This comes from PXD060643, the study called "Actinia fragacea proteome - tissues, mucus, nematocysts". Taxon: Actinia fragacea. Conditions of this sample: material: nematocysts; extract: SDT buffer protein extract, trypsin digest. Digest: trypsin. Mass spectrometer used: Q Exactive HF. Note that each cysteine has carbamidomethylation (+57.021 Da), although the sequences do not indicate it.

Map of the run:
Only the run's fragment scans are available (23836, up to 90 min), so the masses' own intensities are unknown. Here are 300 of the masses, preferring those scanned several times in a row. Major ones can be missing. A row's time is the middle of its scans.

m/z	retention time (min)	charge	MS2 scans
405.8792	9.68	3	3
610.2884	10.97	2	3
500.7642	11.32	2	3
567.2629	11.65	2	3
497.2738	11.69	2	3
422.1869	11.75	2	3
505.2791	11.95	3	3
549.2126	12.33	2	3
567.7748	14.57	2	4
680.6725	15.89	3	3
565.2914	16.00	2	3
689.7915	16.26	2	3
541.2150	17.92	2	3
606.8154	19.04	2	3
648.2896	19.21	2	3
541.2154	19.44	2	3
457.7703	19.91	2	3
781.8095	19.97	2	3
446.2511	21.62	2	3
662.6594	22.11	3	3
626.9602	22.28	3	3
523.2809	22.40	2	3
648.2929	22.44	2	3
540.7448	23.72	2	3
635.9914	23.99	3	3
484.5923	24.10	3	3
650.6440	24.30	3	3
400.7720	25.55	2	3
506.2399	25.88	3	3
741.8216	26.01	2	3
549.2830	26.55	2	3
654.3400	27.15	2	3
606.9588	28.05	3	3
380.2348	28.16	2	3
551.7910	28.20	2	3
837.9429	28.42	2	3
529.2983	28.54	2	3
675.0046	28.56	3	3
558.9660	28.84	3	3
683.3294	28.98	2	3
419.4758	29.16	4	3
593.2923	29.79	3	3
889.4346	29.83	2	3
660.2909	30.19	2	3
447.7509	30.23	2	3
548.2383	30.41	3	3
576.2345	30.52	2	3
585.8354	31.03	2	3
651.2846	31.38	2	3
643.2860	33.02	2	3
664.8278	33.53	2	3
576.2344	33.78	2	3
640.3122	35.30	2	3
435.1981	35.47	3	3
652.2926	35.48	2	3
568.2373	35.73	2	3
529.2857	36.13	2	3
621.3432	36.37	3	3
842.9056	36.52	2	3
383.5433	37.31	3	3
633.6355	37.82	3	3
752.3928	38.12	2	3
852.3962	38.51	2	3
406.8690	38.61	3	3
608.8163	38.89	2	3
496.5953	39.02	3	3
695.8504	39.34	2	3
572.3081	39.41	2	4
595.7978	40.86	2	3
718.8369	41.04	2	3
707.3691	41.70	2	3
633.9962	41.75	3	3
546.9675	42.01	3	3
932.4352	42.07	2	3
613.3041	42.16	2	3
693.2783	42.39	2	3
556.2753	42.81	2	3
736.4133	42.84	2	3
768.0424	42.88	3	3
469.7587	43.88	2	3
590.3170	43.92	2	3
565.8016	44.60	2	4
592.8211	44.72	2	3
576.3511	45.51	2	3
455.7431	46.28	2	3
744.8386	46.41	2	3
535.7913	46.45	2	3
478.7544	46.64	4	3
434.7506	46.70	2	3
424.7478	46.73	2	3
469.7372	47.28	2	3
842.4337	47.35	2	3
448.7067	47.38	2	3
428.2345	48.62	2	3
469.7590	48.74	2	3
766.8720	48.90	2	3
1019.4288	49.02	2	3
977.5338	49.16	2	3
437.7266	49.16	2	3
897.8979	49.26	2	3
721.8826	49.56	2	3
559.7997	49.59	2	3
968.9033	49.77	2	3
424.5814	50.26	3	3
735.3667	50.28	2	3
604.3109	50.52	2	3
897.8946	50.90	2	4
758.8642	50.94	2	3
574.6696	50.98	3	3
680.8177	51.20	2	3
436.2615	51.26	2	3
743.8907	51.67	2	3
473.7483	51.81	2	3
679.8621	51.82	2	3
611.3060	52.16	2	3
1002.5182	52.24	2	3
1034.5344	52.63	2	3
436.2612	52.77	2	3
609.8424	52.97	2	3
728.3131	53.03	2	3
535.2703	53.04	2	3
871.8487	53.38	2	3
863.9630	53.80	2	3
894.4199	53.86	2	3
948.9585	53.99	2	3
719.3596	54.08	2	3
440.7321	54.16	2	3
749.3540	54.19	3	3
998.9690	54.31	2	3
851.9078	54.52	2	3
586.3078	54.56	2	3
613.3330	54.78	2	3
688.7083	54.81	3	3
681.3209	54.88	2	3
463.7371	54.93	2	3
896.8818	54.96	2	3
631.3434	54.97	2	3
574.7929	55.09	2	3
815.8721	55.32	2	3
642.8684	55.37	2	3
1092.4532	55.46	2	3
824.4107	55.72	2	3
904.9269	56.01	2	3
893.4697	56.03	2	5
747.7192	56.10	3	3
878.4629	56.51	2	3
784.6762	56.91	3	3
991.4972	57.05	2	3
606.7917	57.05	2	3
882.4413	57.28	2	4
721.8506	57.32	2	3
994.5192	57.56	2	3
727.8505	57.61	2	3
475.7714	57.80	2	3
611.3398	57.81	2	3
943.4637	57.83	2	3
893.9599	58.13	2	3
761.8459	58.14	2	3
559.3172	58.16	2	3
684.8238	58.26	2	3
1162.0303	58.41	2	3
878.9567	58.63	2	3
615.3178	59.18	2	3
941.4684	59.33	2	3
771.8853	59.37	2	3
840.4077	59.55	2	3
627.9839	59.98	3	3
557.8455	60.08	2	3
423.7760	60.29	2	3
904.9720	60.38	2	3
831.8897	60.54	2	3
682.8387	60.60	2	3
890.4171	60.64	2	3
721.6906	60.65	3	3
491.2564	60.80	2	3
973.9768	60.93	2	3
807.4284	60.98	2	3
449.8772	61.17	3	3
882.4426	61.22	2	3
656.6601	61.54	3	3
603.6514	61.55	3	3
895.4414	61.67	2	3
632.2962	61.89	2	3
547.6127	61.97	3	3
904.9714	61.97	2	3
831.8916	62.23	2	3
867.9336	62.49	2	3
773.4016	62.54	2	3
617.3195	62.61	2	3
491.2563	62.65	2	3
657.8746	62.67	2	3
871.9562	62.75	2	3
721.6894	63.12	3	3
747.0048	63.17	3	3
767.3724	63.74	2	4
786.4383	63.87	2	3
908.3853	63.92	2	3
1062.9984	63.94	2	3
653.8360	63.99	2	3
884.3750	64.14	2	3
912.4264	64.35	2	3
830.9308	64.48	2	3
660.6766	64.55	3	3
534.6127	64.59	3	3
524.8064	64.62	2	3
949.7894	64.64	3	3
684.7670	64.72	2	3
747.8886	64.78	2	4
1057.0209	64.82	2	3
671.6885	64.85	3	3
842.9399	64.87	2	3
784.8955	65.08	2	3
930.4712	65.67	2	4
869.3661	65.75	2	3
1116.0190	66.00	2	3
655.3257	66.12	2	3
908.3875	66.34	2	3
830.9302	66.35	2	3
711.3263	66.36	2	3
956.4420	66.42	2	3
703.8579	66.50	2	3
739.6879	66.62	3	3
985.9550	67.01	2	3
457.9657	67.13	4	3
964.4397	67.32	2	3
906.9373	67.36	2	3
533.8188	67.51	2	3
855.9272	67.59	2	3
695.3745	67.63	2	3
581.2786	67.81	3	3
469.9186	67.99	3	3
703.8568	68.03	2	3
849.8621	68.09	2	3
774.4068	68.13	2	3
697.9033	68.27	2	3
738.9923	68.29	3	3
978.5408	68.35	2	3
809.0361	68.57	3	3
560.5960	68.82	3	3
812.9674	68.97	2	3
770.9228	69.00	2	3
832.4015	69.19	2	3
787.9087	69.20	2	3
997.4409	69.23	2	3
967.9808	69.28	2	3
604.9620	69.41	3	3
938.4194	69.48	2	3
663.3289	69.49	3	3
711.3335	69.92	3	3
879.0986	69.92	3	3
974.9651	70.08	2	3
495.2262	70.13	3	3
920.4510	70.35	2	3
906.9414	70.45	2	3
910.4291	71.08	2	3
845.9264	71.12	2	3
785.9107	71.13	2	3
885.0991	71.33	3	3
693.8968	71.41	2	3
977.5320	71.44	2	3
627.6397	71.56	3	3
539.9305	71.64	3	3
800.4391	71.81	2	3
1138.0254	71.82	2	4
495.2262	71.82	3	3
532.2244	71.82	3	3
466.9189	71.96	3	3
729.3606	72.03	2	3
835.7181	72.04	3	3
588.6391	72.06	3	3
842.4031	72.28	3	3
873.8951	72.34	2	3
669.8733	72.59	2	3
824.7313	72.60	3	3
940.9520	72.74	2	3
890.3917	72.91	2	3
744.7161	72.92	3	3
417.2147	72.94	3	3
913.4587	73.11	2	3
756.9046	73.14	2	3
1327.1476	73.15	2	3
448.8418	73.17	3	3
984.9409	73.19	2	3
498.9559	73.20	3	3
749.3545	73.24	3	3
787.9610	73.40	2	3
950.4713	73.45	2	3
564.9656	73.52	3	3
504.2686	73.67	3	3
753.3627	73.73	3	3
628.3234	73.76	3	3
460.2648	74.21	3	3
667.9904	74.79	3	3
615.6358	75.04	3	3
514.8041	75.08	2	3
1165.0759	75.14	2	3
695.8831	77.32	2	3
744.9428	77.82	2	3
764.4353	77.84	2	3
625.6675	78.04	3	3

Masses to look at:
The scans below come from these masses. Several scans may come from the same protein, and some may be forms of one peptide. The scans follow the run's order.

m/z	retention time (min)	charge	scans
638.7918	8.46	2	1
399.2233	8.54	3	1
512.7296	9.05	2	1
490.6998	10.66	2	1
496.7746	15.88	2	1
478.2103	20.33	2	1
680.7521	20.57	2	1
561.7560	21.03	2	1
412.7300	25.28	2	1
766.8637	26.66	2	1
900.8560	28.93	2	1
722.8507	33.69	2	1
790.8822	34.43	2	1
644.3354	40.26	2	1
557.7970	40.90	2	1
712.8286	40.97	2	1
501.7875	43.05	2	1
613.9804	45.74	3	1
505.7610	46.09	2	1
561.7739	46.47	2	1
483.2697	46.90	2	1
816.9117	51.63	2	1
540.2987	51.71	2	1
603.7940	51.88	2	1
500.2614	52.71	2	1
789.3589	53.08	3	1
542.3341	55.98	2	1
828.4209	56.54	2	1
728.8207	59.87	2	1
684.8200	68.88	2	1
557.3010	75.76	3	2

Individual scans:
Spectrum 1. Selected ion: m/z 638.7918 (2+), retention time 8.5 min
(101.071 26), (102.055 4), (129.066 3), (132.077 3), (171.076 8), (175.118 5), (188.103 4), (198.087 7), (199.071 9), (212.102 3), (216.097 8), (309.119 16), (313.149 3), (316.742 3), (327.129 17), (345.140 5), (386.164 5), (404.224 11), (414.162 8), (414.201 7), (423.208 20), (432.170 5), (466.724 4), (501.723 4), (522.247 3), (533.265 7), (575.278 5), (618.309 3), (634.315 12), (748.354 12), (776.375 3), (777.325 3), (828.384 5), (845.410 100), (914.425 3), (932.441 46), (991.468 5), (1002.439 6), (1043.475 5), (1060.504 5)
Call: ESQSPNTETQR
Reliability: 99%
From: Transportin-1-like (LOC116300679, A0A6P8IFD4, Actinia tenebrosa)
Peak annotations: 101.071 [imm(Q)], 102.055 [a1], 175.118 [y1], 188.103 [int. SQ-CO], 198.087 [int. SQ-H2O], 199.071 [b2-H2O], 212.102 [int. PN], 216.097 [int. SQ], 313.149 [int. QSP], 327.129 [b3-H2O], 345.140 [b3], 404.224 [y3], 414.162 [b4-H2O], 414.201 [y7-H2O 2+], 423.208 [y7 2+], 432.170 [b4], 466.724 [y8 2+], 533.265 [y4], 634.315 [y5], 748.354 [y6], 828.384 [y7-NH3], 845.410 [y7], 914.425 [y8-H2O], 932.441 [y8], 1043.475 [y9-NH3], 1060.504 [y9]

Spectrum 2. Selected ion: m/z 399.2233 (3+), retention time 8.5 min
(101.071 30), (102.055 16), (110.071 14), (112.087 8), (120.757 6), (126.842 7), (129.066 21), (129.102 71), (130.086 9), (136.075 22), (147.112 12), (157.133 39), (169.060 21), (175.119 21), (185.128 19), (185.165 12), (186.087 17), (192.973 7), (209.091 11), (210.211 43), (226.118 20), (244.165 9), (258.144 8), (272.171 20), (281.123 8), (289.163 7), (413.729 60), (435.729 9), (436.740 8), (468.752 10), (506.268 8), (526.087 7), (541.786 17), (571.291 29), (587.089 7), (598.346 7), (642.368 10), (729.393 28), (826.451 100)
Call: LAGQPSNKPQR
Reliability: 95%
From: CCR4-NOT transcription complex subunit 2-like (LOC116300739, A0A6P8IFI8, Actinia tenebrosa)
Peak annotations: 101.071 [imm(Q)], 112.087 [imm(R-NH3)], 129.066 [int. AG], 157.133 [a2], 175.119 [y1], 185.128 [b2], 186.087 [int. GQ], 226.118 [int. QP], 413.729 [y7 2+], 468.752 [y8-H2O 2+], 506.268 [y9 2+], 541.786 [y10 2+], 642.368 [y5], 729.393 [y6], 826.451 [y7]

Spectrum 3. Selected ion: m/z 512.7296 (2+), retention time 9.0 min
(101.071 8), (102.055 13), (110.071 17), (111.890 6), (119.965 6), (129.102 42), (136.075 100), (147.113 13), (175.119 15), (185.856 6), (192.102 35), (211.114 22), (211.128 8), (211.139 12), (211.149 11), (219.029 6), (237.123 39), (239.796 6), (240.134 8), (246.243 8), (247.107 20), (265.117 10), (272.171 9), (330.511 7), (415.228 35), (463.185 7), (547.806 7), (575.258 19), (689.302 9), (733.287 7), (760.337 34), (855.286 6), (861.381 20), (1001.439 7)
Call: YTANCPNGK
Reliability: 99%
From: Integrin beta (LOC116296725, A0A6P8I7I9, Actinia tenebrosa)
Peak annotations: 129.102 [y1-H2O], 136.075 [imm(Y)], 147.113 [y1], 237.123 [a2], 247.107 [b2-H2O], 265.117 [b2], 415.228 [y4], 575.258 [y5], 689.302 [y6], 760.337 [y7], 861.381 [y8]

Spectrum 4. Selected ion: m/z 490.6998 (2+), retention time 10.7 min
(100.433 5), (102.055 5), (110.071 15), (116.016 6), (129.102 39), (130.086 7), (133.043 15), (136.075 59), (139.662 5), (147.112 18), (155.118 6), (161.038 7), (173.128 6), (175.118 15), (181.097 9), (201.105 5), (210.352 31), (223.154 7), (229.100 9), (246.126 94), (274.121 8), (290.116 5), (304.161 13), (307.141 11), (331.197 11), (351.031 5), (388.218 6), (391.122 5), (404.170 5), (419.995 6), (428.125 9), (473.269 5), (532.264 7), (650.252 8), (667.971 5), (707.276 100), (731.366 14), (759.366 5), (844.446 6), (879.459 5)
Call: CIGCGEER
Reliability: 95%
From: Proteasome inhibitor PI31 subunit (LOC116297691, A0A6P8IAU1, Actinia tenebrosa)
Peak annotations: 102.055 [imm(E)], 133.043 [a1], 175.118 [y1], 246.126 [a2], 274.121 [b2], 304.161 [y2], 650.252 [y5], 707.276 [y6]

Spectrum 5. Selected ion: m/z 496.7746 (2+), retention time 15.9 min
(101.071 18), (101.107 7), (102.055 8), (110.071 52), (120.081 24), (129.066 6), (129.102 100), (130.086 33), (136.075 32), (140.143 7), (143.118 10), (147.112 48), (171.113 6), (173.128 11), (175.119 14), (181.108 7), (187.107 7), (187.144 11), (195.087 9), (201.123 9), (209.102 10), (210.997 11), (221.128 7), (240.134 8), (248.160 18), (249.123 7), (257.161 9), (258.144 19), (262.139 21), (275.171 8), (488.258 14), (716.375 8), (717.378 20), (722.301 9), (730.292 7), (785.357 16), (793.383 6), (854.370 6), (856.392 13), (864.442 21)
Call: KFEEALQK
Reliability: 99%
From: CAD protein-like isoform X1 (LOC116308028, A0A6P8J8Y9, Actinia tenebrosa)
Peak annotations: 101.071 [imm(Q)], 101.107 [a1], 102.055 [imm(E)], 120.081 [imm(F)], 129.102 [y1-H2O], 130.086 [y1-NH3], 147.112 [y1], 257.161 [y2-H2O], 258.144 [y2-NH3], 275.171 [y2], 488.258 [precursor-NH3 2+], 717.378 [y6], 864.442 [y7]

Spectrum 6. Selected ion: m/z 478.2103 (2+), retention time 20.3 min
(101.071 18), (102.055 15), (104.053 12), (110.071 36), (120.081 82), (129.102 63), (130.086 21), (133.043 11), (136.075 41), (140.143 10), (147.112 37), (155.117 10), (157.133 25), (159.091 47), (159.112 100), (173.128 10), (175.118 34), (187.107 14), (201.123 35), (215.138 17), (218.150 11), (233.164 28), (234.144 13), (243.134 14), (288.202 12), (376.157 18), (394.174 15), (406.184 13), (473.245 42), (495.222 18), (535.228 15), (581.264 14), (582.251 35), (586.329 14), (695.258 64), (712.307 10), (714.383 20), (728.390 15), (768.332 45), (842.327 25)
Call: IFCEACR
Reliability: 90%
From: Rab GTPase-binding effector protein 1-like (LOC116288885, A0A6P8HGA1, Actinia tenebrosa)
Peak annotations: 102.055 [imm(E)], 120.081 [imm(F)], 133.043 [imm(C(cam))], 175.118 [y1], 233.164 [a2], 406.184 [y3], 535.228 [y4], 695.258 [y5], 842.327 [y6]

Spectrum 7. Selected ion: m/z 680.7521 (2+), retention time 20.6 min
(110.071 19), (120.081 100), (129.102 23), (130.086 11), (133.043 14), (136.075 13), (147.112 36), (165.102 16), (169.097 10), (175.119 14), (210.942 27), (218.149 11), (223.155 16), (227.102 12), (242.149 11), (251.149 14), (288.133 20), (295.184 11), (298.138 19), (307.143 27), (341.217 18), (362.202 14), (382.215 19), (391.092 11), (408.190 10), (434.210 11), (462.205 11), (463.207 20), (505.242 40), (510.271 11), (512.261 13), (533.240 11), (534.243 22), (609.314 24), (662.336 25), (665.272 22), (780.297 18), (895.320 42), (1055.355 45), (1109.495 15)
Call: GTFCDDCPTCK
Reliability: 99%
From: Integrin beta (LOC116296725, A0A6P8I7I9, Actinia tenebrosa)
Peak annotations: 120.081 [imm(F)], 129.102 [y1-H2O], 130.086 [y1-NH3], 133.043 [imm(C(cam))], 147.112 [y1], 288.133 [b3-H2O], 307.143 [y2], 391.092 [int. CDD], 408.190 [y3], 505.242 [y4], 665.272 [y5], 780.297 [y6], 895.320 [y7], 1055.355 [y8]

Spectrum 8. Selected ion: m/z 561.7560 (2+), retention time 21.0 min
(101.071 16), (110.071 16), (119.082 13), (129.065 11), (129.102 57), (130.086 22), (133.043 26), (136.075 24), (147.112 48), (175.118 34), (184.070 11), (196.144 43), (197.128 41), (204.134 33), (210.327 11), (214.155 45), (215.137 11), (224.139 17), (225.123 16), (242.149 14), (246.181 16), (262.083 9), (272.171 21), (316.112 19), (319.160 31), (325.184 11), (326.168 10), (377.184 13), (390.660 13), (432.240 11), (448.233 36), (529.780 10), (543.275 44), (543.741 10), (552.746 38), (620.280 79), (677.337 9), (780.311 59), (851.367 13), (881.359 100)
Call: QLTCGDCIR
Reliability: 99%
From: Integrin beta (LOC116296725, A0A6P8I7I9, Actinia tenebrosa)
Peak annotations: 101.071 [a1], 133.043 [imm(C(cam))], 175.118 [y1], 197.128 [int. LT-H2O], 214.155 [a2], 215.137 [int. LT], 224.139 [b2-H2O], 225.123 [b2-NH3], 242.149 [b2], 262.083 [int. TC], 325.184 [b3-H2O], 326.168 [b3-NH3], 390.660 [y6 2+], 448.233 [y3], 552.746 [precursor-H2O 2+], 620.280 [y5], 780.311 [y6], 881.359 [y7]

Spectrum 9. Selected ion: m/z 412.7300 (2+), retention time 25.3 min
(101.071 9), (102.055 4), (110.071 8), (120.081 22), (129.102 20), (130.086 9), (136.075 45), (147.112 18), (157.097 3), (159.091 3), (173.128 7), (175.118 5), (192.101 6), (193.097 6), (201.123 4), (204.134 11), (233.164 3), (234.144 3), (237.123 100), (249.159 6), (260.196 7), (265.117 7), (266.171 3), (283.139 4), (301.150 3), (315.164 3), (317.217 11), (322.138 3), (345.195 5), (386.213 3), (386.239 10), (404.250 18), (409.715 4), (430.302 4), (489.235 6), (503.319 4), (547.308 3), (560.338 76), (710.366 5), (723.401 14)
Call: TYGVSGLK
Reliability: 99%
From: 4-hydroxy-2-oxoglutarate aldolase, mitochondrial (LOC116307006, A0A6P8J0M2, Actinia tenebrosa)
Peak annotations: 129.102 [y1-H2O], 130.086 [y1-NH3], 136.075 [imm(Y)], 147.112 [y1], 157.097 [int. GV], 237.123 [a2], 260.196 [y2], 265.117 [b2], 301.150 [int. GVSG], 317.217 [y3], 322.138 [b3], 386.239 [y4-H2O], 404.250 [y4], 503.319 [y5], 560.338 [y6], 723.401 [y7]

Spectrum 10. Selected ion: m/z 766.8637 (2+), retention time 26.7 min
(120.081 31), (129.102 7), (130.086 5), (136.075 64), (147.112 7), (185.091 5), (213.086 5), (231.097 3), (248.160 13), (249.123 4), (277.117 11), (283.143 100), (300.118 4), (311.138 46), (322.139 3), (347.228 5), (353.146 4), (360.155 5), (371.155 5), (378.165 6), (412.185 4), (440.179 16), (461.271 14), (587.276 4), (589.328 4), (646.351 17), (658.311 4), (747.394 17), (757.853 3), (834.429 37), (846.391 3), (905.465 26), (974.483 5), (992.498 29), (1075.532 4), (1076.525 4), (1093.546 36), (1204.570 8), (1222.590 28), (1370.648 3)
Call: YFETSASTGQNVTK
Reliability: 99%
From: small monomeric GTPase (LOC116290993, A0A6P8HMU6, Actinia tenebrosa)
Peak annotations: 120.081 [imm(F)], 129.102 [y1-H2O], 130.086 [y1-NH3], 136.075 [imm(Y)], 147.112 [y1], 213.086 [int. ET-H2O], 231.097 [int. ET], 248.160 [y2], 249.123 [int. FE-CO], 277.117 [int. FE], 283.143 [a2], 311.138 [b2], 347.228 [y3], 360.155 [int. FET-H2O], 378.165 [int. FET], 412.185 [a3], 440.179 [b3], 461.271 [y4], 589.328 [y5], 646.351 [y6], 747.394 [y7], 757.853 [precursor-H2O 2+], 834.429 [y8], 905.465 [y9], 974.483 [y10-H2O], 992.498 [y10], 1075.532 [y11-H2O], 1076.525 [y11-NH3], 1093.546 [y11], 1204.570 [y12-H2O], 1222.590 [y12]

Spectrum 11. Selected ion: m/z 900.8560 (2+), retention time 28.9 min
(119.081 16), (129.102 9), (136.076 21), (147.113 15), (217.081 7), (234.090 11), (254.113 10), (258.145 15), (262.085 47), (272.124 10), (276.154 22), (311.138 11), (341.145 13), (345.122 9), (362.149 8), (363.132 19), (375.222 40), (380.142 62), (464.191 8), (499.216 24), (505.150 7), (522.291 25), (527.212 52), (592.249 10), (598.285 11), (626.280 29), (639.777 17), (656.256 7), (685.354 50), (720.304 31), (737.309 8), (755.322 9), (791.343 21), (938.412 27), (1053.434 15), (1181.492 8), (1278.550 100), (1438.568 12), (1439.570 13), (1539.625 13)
Call: TCTCPQDFAGAQCER
Reliability: 99%
From: Uncharacterized protein LOC116304557 (LOC116304557, A0A6P8IVN6, Actinia tenebrosa)
Peak annotations: 234.090 [a2], 262.085 [b2], 341.145 [int. PQD], 345.122 [b3-H2O], 363.132 [b3], 464.191 [y3], 505.150 [b4-H2O], 592.249 [y4], 639.777 [y11 2+], 720.304 [y6], 791.343 [y7], 938.412 [y8], 1053.434 [y9], 1181.492 [y10], 1278.550 [y11], 1438.568 [y12], 1439.570 [y12 M+1], 1539.625 [y13]

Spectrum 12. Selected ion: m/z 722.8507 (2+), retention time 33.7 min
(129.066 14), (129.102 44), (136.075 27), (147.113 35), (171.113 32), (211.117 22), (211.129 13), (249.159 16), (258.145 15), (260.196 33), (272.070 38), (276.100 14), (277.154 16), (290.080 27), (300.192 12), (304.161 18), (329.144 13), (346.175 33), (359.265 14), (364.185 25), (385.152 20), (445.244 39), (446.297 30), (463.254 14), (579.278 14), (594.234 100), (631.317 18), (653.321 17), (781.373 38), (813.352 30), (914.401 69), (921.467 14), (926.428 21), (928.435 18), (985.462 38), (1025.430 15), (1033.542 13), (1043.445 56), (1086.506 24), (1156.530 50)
Call: IGSTTGFTTAM[Oxidation]VDK
Reliability: 99%
From: Uncharacterized protein LOC116289900 (LOC116289900, A0A6P8HAR1, Actinia tenebrosa)
Peak annotations: 129.102 [y1-H2O], 147.113 [y1], 171.113 [b2], 258.145 [b3], 579.278 [y5], 781.373 [y7], 921.467 [y9-CH4SO], 928.435 [y8], 985.462 [y9], 1086.506 [y10]

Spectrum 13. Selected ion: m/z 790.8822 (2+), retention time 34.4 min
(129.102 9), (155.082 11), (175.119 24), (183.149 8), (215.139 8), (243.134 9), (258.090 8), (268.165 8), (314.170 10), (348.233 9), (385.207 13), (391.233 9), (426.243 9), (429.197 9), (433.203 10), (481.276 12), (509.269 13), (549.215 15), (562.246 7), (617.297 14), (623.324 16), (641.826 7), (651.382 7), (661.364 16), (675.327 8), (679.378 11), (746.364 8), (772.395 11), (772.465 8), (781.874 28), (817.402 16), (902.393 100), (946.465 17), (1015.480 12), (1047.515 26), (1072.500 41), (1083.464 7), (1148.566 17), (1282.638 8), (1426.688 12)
Call: EIAALSEEDYERR
Reliability: 85%
From: Uncharacterized protein LOC116289900 (LOC116289900, A0A6P8HAR1, Actinia tenebrosa)
Peak annotations: 175.119 [y1], 215.139 [a2], 243.134 [b2], 314.170 [b3], 385.207 [b4], 623.324 [y4], 781.874 [precursor-H2O 2+], 1083.464 [y8]
Likely also present: GMDQTTQAALEEER, 2+, precursor 789.85. Ions: 433.203 [y3], 562.246 [y4], 675.327 [y5], 746.364 [y6], 817.402 [y7]

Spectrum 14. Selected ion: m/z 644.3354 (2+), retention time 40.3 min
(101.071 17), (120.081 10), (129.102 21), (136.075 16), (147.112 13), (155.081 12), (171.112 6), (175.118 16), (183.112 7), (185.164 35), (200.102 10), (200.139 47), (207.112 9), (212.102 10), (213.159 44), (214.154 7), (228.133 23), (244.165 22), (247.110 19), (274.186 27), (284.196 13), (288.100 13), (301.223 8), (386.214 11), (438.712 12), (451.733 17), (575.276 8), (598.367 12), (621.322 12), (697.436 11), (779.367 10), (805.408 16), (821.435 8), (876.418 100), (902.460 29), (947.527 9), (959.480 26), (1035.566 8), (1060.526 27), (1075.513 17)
Call: VLAQPGFGEDVR
Reliability: 99%
From: CAD protein-like isoform X1 (LOC116308028, A0A6P8J8Y9, Actinia tenebrosa)
Peak annotations: 101.071 [imm(Q)], 120.081 [imm(F)], 175.118 [y1], 185.164 [a2], 213.159 [b2], 274.186 [y2], 284.196 [b3], 438.712 [y8 2+], 575.276 [y5], 779.367 [y7], 876.418 [y8], 1075.513 [y10]

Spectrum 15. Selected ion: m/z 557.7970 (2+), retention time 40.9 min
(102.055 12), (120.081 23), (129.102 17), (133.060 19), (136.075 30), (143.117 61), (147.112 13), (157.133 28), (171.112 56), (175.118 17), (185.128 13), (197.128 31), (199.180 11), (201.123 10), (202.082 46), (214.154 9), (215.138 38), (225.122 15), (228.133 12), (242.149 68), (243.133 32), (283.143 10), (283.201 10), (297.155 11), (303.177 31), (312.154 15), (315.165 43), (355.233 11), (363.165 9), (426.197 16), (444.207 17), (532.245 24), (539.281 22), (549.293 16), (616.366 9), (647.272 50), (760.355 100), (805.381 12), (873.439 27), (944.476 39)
Call: GIAILDNDGAR
Reliability: 99%
From: Coatomer subunit zeta (LOC116293720, A0A6P8HWK7, Actinia tenebrosa)
Peak annotations: 143.117 [a2], 157.133 [int. IA-CO], 171.112 [b2], 175.118 [y1], 185.128 [int. IA], 214.154 [a3], 242.149 [b3], 303.177 [y3], 355.233 [b4], 532.245 [y5], 647.272 [y6], 760.355 [y7], 873.439 [y8], 944.476 [y9]

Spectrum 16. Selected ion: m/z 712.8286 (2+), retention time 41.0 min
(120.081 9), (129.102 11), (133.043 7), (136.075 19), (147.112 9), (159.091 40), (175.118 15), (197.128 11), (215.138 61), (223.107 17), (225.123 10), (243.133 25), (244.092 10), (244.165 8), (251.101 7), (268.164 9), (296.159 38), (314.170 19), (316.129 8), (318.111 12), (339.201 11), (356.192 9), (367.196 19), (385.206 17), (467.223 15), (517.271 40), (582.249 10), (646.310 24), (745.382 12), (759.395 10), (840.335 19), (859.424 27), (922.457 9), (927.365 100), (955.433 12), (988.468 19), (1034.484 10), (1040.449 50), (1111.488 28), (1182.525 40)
Compared with scan 13, the neutral mass is about 156.11 Da lighter. The peaks in common include scan 13's b2, b3, b4 and y1. Moved by the same mass: that scan's y4 to 467.223 (y3 here), y8 to 927.365 (y7 here).
Call: EIAALSEEDYER
Reliability: 99%
From: Uncharacterized protein LOC116289900 (LOC116289900, A0A6P8HAR1, Actinia tenebrosa)
Peak annotations: 136.075 [imm(Y)], 175.118 [y1], 215.138 [a2], 225.123 [b2-H2O], 243.133 [b2], 296.159 [b3-H2O], 314.170 [b3], 367.196 [b4-H2O], 385.206 [b4], 467.223 [y3], 582.249 [y4], 840.335 [y6], 927.365 [y7], 1040.449 [y8], 1111.488 [y9], 1182.525 [y10]

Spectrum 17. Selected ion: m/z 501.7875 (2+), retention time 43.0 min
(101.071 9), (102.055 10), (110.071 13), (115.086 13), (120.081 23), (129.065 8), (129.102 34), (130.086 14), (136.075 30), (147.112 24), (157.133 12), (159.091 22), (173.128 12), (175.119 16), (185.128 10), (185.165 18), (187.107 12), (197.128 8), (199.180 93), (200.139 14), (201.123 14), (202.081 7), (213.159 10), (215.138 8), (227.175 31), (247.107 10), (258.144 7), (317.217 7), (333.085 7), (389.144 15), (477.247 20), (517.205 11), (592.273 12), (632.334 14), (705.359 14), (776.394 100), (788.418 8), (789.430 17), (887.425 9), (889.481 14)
Call: IIALDCGIK
Reliability: 99%
From: CAD protein-like isoform X1 (LOC116308028, A0A6P8J8Y9, Actinia tenebrosa)
Peak annotations: 129.102 [y1-H2O], 130.086 [y1-NH3], 147.112 [y1], 157.133 [int. IA-CO], 185.128 [int. IA], 199.180 [a2], 227.175 [b2], 317.217 [y3], 333.085 [int. DCG], 477.247 [y4], 592.273 [y5], 705.359 [y6], 776.394 [y7], 889.481 [y8]

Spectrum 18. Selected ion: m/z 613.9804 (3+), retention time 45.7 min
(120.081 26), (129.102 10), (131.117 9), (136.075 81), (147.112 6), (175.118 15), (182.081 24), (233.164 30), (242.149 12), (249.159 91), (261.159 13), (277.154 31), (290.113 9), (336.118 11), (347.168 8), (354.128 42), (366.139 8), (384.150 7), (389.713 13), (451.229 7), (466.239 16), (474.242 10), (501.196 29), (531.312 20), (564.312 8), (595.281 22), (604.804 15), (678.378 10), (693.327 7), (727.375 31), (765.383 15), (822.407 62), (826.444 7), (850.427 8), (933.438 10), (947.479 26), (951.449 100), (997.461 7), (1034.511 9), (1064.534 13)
Call: IQAEHNISPGDFPSLSK
Reliability: 99%
From: EH domain-containing protein 3-like (LOC116288121, A0A6P8H2U9, Actinia tenebrosa)
Peak annotations: 120.081 [imm(F)], 129.102 [y1-H2O], 147.112 [y1], 242.149 [b2], 347.168 [b6 2+], 474.242 [y9 2+], 531.312 [y5], 678.378 [y6], 693.327 [b6], 850.427 [y8], 947.479 [y9], 1034.511 [y10]
Likely also present: YLEGGIESGFR, 2+, precursor 614.30. Ions: 175.118 [y1], 277.154 [b2], 466.239 [y4], 595.281 [y5], 765.383 [y7], 822.407 [y8], 951.449 [y9], 1064.534 [y10]

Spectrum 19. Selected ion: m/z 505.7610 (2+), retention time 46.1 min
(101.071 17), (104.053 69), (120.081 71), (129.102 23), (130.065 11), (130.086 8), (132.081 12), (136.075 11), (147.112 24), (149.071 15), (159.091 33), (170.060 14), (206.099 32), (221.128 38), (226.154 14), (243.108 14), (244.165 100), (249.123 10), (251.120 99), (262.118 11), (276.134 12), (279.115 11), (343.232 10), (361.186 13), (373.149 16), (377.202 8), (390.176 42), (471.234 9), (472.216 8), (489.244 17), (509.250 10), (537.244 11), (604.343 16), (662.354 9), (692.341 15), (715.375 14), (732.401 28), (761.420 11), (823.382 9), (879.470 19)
Call: MFQNFVPK
Reliability: 99%
From: Uncharacterized protein LOC116289900 (LOC116289900, A0A6P8HAR1, Actinia tenebrosa)
Peak annotations: 101.071 [imm(Q)], 104.053 [imm(M)], 120.081 [imm(F)], 129.102 [y1-H2O], 130.086 [y1-NH3], 147.112 [y1], 226.154 [y2-H2O], 243.108 [int. QN], 244.165 [y2], 251.120 [a2], 262.118 [int. NF], 276.134 [int. FQ], 279.115 [b2], 343.232 [y3], 361.186 [int. NFV], 390.176 [int. FQN], 489.244 [int. QNFV], 537.244 [int. FQNF], 604.343 [y5], 715.375 [y6-NH3], 732.401 [y6], 879.470 [y7]

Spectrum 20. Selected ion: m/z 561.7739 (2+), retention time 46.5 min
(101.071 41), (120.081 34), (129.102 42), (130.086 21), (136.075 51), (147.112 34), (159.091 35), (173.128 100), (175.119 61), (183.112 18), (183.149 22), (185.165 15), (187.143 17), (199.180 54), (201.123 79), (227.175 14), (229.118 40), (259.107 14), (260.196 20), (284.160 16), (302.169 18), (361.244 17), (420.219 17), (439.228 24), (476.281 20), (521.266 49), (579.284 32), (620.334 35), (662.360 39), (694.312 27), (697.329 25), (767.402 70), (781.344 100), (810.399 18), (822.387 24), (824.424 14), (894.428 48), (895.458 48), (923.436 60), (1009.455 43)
Call: LDISDEFQR
Reliability: 99%
From: EH domain-containing protein 3-like (LOC116288121, A0A6P8H2U9, Actinia tenebrosa)
Peak annotations: 101.071 [imm(Q)], 120.081 [imm(F)], 175.119 [y1], 201.123 [a2], 229.118 [b2], 579.284 [y4], 694.312 [y5], 781.344 [y6], 894.428 [y7], 1009.455 [y8]
Likely also present: LLQFVTGTSR, 2+, precursor 561.32. Ions: 227.175 [b2], 420.219 [y4], 521.266 [y5], 620.334 [y6], 767.402 [y7], 895.458 [y8]

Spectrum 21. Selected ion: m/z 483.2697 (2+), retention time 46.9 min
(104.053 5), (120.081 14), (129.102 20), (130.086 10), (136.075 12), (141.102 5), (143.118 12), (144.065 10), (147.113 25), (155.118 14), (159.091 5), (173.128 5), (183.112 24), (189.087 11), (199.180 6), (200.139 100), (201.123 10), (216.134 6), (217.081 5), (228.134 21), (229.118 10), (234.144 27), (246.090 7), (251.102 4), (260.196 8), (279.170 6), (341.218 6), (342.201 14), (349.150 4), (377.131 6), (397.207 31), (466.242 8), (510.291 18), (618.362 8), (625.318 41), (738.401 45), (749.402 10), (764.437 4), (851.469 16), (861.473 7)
Call: NLIDIYSK
Reliability: 95%
From: EH domain-containing protein 3-like (LOC116288121, A0A6P8H2U9, Actinia tenebrosa)
Peak annotations: 129.102 [y1-H2O], 130.086 [y1-NH3], 136.075 [imm(Y)], 147.113 [y1], 200.139 [a2], 201.123 [int. ID-CO], 216.134 [y2-H2O], 228.134 [b2], 229.118 [int. ID], 234.144 [y2], 251.102 [int. YS], 341.218 [b3], 342.201 [int. LID], 397.207 [y3], 510.291 [y4], 625.318 [y5], 738.401 [y6]

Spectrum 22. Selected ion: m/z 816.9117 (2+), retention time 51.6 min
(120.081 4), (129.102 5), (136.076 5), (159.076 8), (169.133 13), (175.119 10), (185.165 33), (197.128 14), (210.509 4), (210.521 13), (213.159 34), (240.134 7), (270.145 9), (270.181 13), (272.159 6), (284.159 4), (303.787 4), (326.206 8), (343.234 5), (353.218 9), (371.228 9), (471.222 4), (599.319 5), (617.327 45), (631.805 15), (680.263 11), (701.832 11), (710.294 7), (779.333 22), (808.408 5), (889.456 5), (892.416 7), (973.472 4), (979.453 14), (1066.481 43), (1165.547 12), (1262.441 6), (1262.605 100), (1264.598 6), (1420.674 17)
Call: VLGTPVSSIVCTEDR
Reliability: 90%
From: CAD protein-like isoform X1 (LOC116308028, A0A6P8J8Y9, Actinia tenebrosa)
Peak annotations: 159.076 [int. GT], 169.133 [int. PV-CO], 175.119 [y1], 185.165 [a2], 197.128 [int. PV], 213.159 [b2], 270.181 [b3], 272.159 [int. LGT], 284.159 [int. PVS], 343.234 [a4], 353.218 [b4-H2O], 371.228 [b4], 631.805 [y11 2+], 680.263 [y5], 701.832 [y13-H2O 2+], 779.333 [y6], 808.408 [precursor-NH3 2+], 892.416 [y7], 979.453 [y8], 1066.481 [y9], 1165.547 [y10], 1262.605 [y11], 1420.674 [y13]

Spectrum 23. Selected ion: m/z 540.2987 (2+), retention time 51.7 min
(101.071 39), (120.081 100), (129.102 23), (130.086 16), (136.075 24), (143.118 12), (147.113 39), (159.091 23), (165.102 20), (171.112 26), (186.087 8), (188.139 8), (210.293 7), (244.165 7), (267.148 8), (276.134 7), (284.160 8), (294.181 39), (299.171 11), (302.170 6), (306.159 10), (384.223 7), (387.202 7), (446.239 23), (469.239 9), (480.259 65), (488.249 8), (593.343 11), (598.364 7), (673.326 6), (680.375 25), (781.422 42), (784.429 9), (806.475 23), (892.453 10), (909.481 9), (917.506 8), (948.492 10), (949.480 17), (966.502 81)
Call: IGQTSIWFK
Reliability: 99%
From: Uncharacterized protein LOC116304557 (LOC116304557, A0A6P8IVN6, Actinia tenebrosa)
Peak annotations: 101.071 [imm(Q)], 120.081 [imm(F)], 129.102 [y1-H2O], 130.086 [y1-NH3], 143.118 [a2], 147.113 [y1], 159.091 [imm(W)], 171.112 [b2], 186.087 [int. GQ], 284.160 [int. TSI-H2O], 294.181 [y2], 299.171 [b3], 302.170 [int. TSI], 387.202 [int. SIW], 446.239 [y7-H2O 2+], 469.239 [b5-H2O], 480.259 [y3], 488.249 [int. TSIW], 593.343 [y4], 680.375 [y5], 781.422 [y6], 892.453 [y7-NH3], 909.481 [y7], 948.492 [y8-H2O], 949.480 [y8-NH3], 966.502 [y8]

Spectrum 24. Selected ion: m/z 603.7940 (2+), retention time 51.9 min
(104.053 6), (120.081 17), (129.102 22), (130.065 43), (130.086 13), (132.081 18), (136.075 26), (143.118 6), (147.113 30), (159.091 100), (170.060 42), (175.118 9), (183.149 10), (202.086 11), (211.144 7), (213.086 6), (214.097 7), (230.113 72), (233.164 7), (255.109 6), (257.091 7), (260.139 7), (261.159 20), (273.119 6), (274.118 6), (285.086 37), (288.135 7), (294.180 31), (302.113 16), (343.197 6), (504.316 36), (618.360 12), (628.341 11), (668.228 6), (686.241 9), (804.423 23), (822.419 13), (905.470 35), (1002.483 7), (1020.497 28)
Call: WDTGENPIFK
Reliability: 99%
From: Integrin beta (LOC116296725, A0A6P8I7I9, Actinia tenebrosa)
Peak annotations: 120.081 [imm(F)], 129.102 [y1-H2O], 130.086 [y1-NH3], 147.113 [y1], 159.091 [imm(W)], 183.149 [int. PI-CO], 211.144 [int. PI], 233.164 [int. IF-CO], 261.159 [int. IF], 274.118 [a2], 294.180 [y2], 302.113 [b2], 504.316 [y4], 618.360 [y5], 686.241 [b6-NH3], 804.423 [y7], 905.470 [y8], 1002.483 [y9-H2O], 1020.497 [y9]

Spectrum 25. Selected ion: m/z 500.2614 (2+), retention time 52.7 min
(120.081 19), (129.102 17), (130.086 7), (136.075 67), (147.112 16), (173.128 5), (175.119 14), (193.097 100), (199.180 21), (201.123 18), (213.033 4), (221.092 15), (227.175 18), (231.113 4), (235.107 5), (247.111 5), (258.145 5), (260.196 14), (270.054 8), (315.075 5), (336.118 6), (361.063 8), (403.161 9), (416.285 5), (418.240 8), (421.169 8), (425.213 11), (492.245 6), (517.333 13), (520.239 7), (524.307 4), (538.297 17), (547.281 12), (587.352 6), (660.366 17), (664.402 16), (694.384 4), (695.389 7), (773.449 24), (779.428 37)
Call: GYDFTGVLK
Reliability: 99%
From: EH domain-containing protein 3-like (LOC116288121, A0A6P8H2U9, Actinia tenebrosa)
Peak annotations: 120.081 [imm(F)], 129.102 [y1-H2O], 130.086 [y1-NH3], 136.075 [imm(Y)], 147.112 [y1], 193.097 [a2], 221.092 [b2], 258.145 [int. TGV], 260.196 [y2], 336.118 [b3], 416.285 [y4], 421.169 [int. DFTG], 517.333 [y5], 664.402 [y6], 779.428 [y7]
Likely also present: LLLLEATAR, 2+, precursor 500.31. Ions: 175.119 [y1], 227.175 [b2], 418.240 [y4], 547.281 [y5], 660.366 [y6], 773.449 [y7]

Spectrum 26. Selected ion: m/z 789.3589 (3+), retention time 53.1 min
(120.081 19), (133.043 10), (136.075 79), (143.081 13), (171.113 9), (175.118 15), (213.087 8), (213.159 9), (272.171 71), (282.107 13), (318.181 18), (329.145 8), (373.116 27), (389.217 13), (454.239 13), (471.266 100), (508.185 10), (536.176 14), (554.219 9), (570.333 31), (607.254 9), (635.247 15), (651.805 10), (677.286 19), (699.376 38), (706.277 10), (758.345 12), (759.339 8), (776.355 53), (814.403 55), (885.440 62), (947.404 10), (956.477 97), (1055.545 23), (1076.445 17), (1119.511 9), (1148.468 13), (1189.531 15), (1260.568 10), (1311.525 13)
Call: AAADQGYVPDCYVAADEVPQAR
Reliability: 99%
From: Uncharacterized protein LOC116289900 (LOC116289900, A0A6P8HAR1, Actinia tenebrosa)
Peak annotations: 133.043 [imm(C(cam))], 136.075 [imm(Y)], 143.081 [b2], 171.113 [int. VA], 175.118 [y1], 213.087 [int. PD], 329.145 [b4], 373.116 [int. PDC], 454.239 [y4-NH3], 471.266 [y4], 536.176 [int. PDCY], 570.333 [y5], 635.247 [int. PDCYV], 677.286 [b7], 699.376 [y6], 758.345 [b8-H2O], 776.355 [b8], 814.403 [y7], 885.440 [y8], 956.477 [y9], 1055.545 [y10], 1148.468 [b11], 1311.525 [b12]

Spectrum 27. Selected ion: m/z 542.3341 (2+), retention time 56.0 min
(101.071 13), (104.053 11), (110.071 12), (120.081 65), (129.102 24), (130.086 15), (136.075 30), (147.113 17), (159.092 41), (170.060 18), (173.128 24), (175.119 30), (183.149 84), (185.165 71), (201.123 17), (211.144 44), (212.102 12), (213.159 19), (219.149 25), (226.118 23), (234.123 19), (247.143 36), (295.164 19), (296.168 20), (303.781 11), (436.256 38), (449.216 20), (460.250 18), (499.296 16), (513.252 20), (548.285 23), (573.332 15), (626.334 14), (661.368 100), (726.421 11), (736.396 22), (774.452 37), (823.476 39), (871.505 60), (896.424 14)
Call: LVPILVNGMK
Reliability: 99%
From: Transportin-1-like (LOC116300679, A0A6P8IFD4, Actinia tenebrosa)
Peak annotations: 104.053 [imm(M)], 129.102 [y1-H2O], 130.086 [y1-NH3], 147.113 [y1], 185.165 [a2], 213.159 [b2], 436.256 [y8 2+], 449.216 [y4], 548.285 [y5], 661.368 [y6], 774.452 [y7], 871.505 [y8]

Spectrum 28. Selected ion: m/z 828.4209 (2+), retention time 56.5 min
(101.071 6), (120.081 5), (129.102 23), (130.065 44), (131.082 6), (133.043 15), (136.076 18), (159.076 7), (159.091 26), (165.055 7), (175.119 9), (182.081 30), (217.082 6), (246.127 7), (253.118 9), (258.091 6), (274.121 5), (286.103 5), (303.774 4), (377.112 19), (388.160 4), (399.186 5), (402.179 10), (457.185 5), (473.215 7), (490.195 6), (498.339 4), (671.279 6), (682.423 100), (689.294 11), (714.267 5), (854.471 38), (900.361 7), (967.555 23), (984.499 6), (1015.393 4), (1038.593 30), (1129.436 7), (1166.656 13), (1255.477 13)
Call: SECLQAIGDPSPLIR
Reliability: 90%
From: Transportin-1-like (LOC116300679, A0A6P8IFD4, Actinia tenebrosa)
Peak annotations: 101.071 [imm(Q)], 133.043 [imm(C(cam))], 175.119 [y1], 217.082 [b2], 246.127 [int. CL-CO], 274.121 [int. CL], 377.112 [b3], 402.179 [int. CLQ], 473.215 [int. CLQA], 490.195 [b4], 498.339 [y4], 671.279 [b6-H2O], 682.423 [y6], 689.294 [b6], 854.471 [y8], 967.555 [y9], 1038.593 [y10], 1166.656 [y11]

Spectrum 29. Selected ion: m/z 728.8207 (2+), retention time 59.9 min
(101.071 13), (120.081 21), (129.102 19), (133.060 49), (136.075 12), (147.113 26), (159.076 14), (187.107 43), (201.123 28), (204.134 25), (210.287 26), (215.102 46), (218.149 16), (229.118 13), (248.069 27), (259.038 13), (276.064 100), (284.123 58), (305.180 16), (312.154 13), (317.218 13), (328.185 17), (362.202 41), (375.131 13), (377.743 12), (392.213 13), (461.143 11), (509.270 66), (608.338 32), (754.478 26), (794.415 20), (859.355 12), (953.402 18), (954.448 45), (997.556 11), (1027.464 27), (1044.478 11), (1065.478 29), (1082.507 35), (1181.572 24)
Call: DCVQCWVFGTGK
Reliability: 99%
From: Integrin beta (LOC116296725, A0A6P8I7I9, Actinia tenebrosa)
Peak annotations: 101.071 [imm(Q)], 120.081 [imm(F)], 129.102 [y1-H2O], 147.113 [y1], 159.076 [int. GT], 187.107 [y2-NH3], 204.134 [y2], 248.069 [a2], 276.064 [b2], 305.180 [y3], 362.202 [y4], 375.131 [b3], 509.270 [y5], 608.338 [y6], 794.415 [y7], 954.448 [y8], 1065.478 [y9-NH3], 1082.507 [y9], 1181.572 [y10]
Likely also present: DVLACDNALSQENPQLVVAK, 3+, precursor 728.70. Ions: 215.102 [b2], 218.149 [y2], 317.218 [y3], 328.185 [b3], 754.478 [y7], 859.355 [b8]

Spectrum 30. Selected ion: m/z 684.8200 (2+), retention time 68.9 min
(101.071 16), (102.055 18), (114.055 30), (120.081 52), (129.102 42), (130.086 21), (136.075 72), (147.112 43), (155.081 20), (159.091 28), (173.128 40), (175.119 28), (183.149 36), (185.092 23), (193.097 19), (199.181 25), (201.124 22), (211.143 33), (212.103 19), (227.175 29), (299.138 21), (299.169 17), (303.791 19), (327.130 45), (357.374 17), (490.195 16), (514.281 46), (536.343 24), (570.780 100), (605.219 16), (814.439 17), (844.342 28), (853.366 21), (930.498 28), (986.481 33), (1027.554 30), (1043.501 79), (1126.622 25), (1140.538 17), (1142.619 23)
Call: [Acetyl]-ADPGGDYDYLLK
Reliability: 99%
From: small monomeric GTPase (LOC116290993, A0A6P8HMU6, Actinia tenebrosa)
Peak annotations: 114.055 [b1], 129.102 [y1-H2O], 130.086 [y1-NH3], 136.075 [imm(Y)], 147.112 [y1], 212.103 [int. PGG], 327.130 [int. DPGG], 490.195 [int. PGGDY], 536.343 [y4], 570.780 [y10 2+], 605.219 [int. PGGDYD], 814.439 [y6], 986.481 [y8], 1043.501 [y9]

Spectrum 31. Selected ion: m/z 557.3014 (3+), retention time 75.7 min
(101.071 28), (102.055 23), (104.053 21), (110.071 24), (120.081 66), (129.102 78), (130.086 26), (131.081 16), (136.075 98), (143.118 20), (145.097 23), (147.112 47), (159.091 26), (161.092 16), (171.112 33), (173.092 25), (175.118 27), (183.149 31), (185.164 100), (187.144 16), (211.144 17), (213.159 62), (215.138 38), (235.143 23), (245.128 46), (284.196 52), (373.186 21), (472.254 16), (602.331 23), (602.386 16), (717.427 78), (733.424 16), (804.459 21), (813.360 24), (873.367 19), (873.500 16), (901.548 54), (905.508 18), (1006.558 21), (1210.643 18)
Compared with scan 12, the neutral mass is about 225.20 Da heavier. Shared peaks include scan 12's b2 and y1. Shifted by that mass: scan 12's y5 to 804.459 (y7 here), y7 to 1006.558 (y9 here), y9 to 1210.643 (y11 here).
Call: IGSTTGFTTAMVDKLK
Reliability: 99%
From: Uncharacterized protein LOC116289900 (LOC116289900, A0A6P8HAR1, Actinia tenebrosa)
Peak annotations: 104.053 [imm(M)], 120.081 [imm(F)], 129.102 [y1-H2O], 130.086 [y1-NH3], 143.118 [a2], 147.112 [y1], 171.112 [b2], 602.386 [y5], 733.424 [y6], 804.459 [y7], 905.508 [y8], 1006.558 [y9], 1210.643 [y11]

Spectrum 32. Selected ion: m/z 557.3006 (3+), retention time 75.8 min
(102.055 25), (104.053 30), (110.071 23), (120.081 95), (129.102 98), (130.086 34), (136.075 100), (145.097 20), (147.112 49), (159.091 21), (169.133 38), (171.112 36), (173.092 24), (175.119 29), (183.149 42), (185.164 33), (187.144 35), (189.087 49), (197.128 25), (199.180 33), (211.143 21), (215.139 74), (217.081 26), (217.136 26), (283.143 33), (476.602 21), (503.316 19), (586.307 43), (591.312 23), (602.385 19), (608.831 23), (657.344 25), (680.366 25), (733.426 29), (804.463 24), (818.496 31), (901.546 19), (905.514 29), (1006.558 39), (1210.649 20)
Same precursor as scan 31 and at about the same time. The peaks in common include scan 31's b2, y1, y5, y6, y7, y8, y9 and y11.
Call: IGSTTGFTTAMVDKLK
Reliability: 99%
From: Uncharacterized protein LOC116289900 (LOC116289900, A0A6P8HAR1, Actinia tenebrosa)
Peak annotations: 104.053 [imm(M)], 120.081 [imm(F)], 129.102 [y1-H2O], 130.086 [y1-NH3], 147.112 [y1], 171.112 [b2], 503.316 [y4], 602.385 [y5], 733.426 [y6], 804.463 [y7], 905.514 [y8], 1006.558 [y9], 1210.649 [y11]

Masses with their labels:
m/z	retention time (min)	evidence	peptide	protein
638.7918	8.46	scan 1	ESQSPNTETQR	Transportin-1-like (A0A6P8IFD4)
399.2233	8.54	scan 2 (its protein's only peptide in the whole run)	LAGQPSNKPQR	CCR4-NOT transcription complex subunit 2-like (A0A6P8IFI8) (rests on one peptide)
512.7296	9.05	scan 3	YTANCPNGK	Integrin beta (A0A6P8I7I9)
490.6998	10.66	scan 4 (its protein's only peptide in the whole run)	CIGCGEER	Proteasome inhibitor PI31 subunit (A0A6P8IAU1) (rests on one peptide)
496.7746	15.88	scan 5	KFEEALQK	CAD protein-like isoform X1 (A0A6P8J8Y9)
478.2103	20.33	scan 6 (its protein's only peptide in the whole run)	IFCEACR	Rab GTPase-binding effector protein 1-like (A0A6P8HGA1) (rests on one peptide)
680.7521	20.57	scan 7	GTFCDDCPTCK	Integrin beta (A0A6P8I7I9)
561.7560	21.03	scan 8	QLTCGDCIR	Integrin beta (A0A6P8I7I9)
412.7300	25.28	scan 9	TYGVSGLK	4-hydroxy-2-oxoglutarate aldolase, mitochondrial (A0A6P8J0M2)
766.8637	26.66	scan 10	YFETSASTGQNVTK	small monomeric GTPase (A0A6P8HMU6)
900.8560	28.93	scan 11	TCTCPQDFAGAQCER	Uncharacterized protein LOC116304557 (A0A6P8IVN6)
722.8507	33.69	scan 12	IGSTTGFTTAM[Oxidation]VDK	Uncharacterized protein LOC116289900 (A0A6P8HAR1)
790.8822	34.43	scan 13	EIAALSEEDYERR	Uncharacterized protein LOC116289900 (A0A6P8HAR1)
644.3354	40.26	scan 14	VLAQPGFGEDVR	CAD protein-like isoform X1 (A0A6P8J8Y9)
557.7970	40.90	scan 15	GIAILDNDGAR	Coatomer subunit zeta (A0A6P8HWK7)
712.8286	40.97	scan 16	EIAALSEEDYER	Uncharacterized protein LOC116289900 (A0A6P8HAR1)
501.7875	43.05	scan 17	IIALDCGIK	CAD protein-like isoform X1 (A0A6P8J8Y9)
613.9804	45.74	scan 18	IQAEHNISPGDFPSLSK	EH domain-containing protein 3-like (A0A6P8H2U9)
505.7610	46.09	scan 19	MFQNFVPK	Uncharacterized protein LOC116289900 (A0A6P8HAR1)
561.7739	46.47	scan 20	LDISDEFQR	EH domain-containing protein 3-like (A0A6P8H2U9)
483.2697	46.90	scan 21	NLIDIYSK	EH domain-containing protein 3-like (A0A6P8H2U9)
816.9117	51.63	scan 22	VLGTPVSSIVCTEDR	CAD protein-like isoform X1 (A0A6P8J8Y9)
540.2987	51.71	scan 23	IGQTSIWFK	Uncharacterized protein LOC116304557 (A0A6P8IVN6)
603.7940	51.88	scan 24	WDTGENPIFK	Integrin beta (A0A6P8I7I9)
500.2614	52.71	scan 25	GYDFTGVLK	EH domain-containing protein 3-like (A0A6P8H2U9)
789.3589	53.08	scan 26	AAADQGYVPDCYVAADEVPQAR	Uncharacterized protein LOC116289900 (A0A6P8HAR1)
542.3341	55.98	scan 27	LVPILVNGMK	Transportin-1-like (A0A6P8IFD4)
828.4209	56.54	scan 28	SECLQAIGDPSPLIR	Transportin-1-like (A0A6P8IFD4)
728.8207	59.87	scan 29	DCVQCWVFGTGK	Integrin beta (A0A6P8I7I9)
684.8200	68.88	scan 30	[Acetyl]-ADPGGDYDYLLK	small monomeric GTPase (A0A6P8HMU6)
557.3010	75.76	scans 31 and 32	IGSTTGFTTAMVDKLK	Uncharacterized protein LOC116289900 (A0A6P8HAR1)

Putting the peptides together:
- Scans 1, 27 and 28: 3 peptides of Transportin-1-like (LOC116300679, A0A6P8IFD4, Actinia tenebrosa). These scans cover residues 19-29, 91-105 and 298-307 of its 884 residues.
- Scans 3, 7, 8, 24 and 29: 5 peptides of Integrin beta (LOC116296725, A0A6P8I7I9, Actinia tenebrosa). These scans cover residues 31-39, 383-391, 633-643, 651-662 and 775-784 of its 798 residues.
- Scans 5, 14, 17 and 22: 4 peptides of CAD protein-like isoform X1 (LOC116308028, A0A6P8J8Y9, Actinia tenebrosa). These scans cover residues 200-208, 527-541, 798-805 and 1876-1887 of its 2287 residues.
- Scans 10 and 30: 2 peptides of small monomeric GTPase (LOC116290993, A0A6P8HMU6, Actinia tenebrosa). These scans cover residues 2-13 and 162-175 of its 228 residues.
- Scans 11 and 23: 2 peptides of Uncharacterized protein LOC116304557 (LOC116304557, A0A6P8IVN6, Actinia tenebrosa). These scans cover residues 71-85 and 349-357 of its 357 residues.
- Scans 12, 13, 16, 19, 26, 31 and 32: 6 peptides of Uncharacterized protein LOC116289900 (LOC116289900, A0A6P8HAR1, Actinia tenebrosa). These scans cover residues 150-157, 187-202, 204-225 and 282-294 of its 334 residues.
- Scans 18, 20, 21 and 25: 4 peptides of EH domain-containing protein 3-like (LOC116288121, A0A6P8H2U9, Actinia tenebrosa). These scans cover residues 168-176, 194-202 and 334-358 of its 545 residues.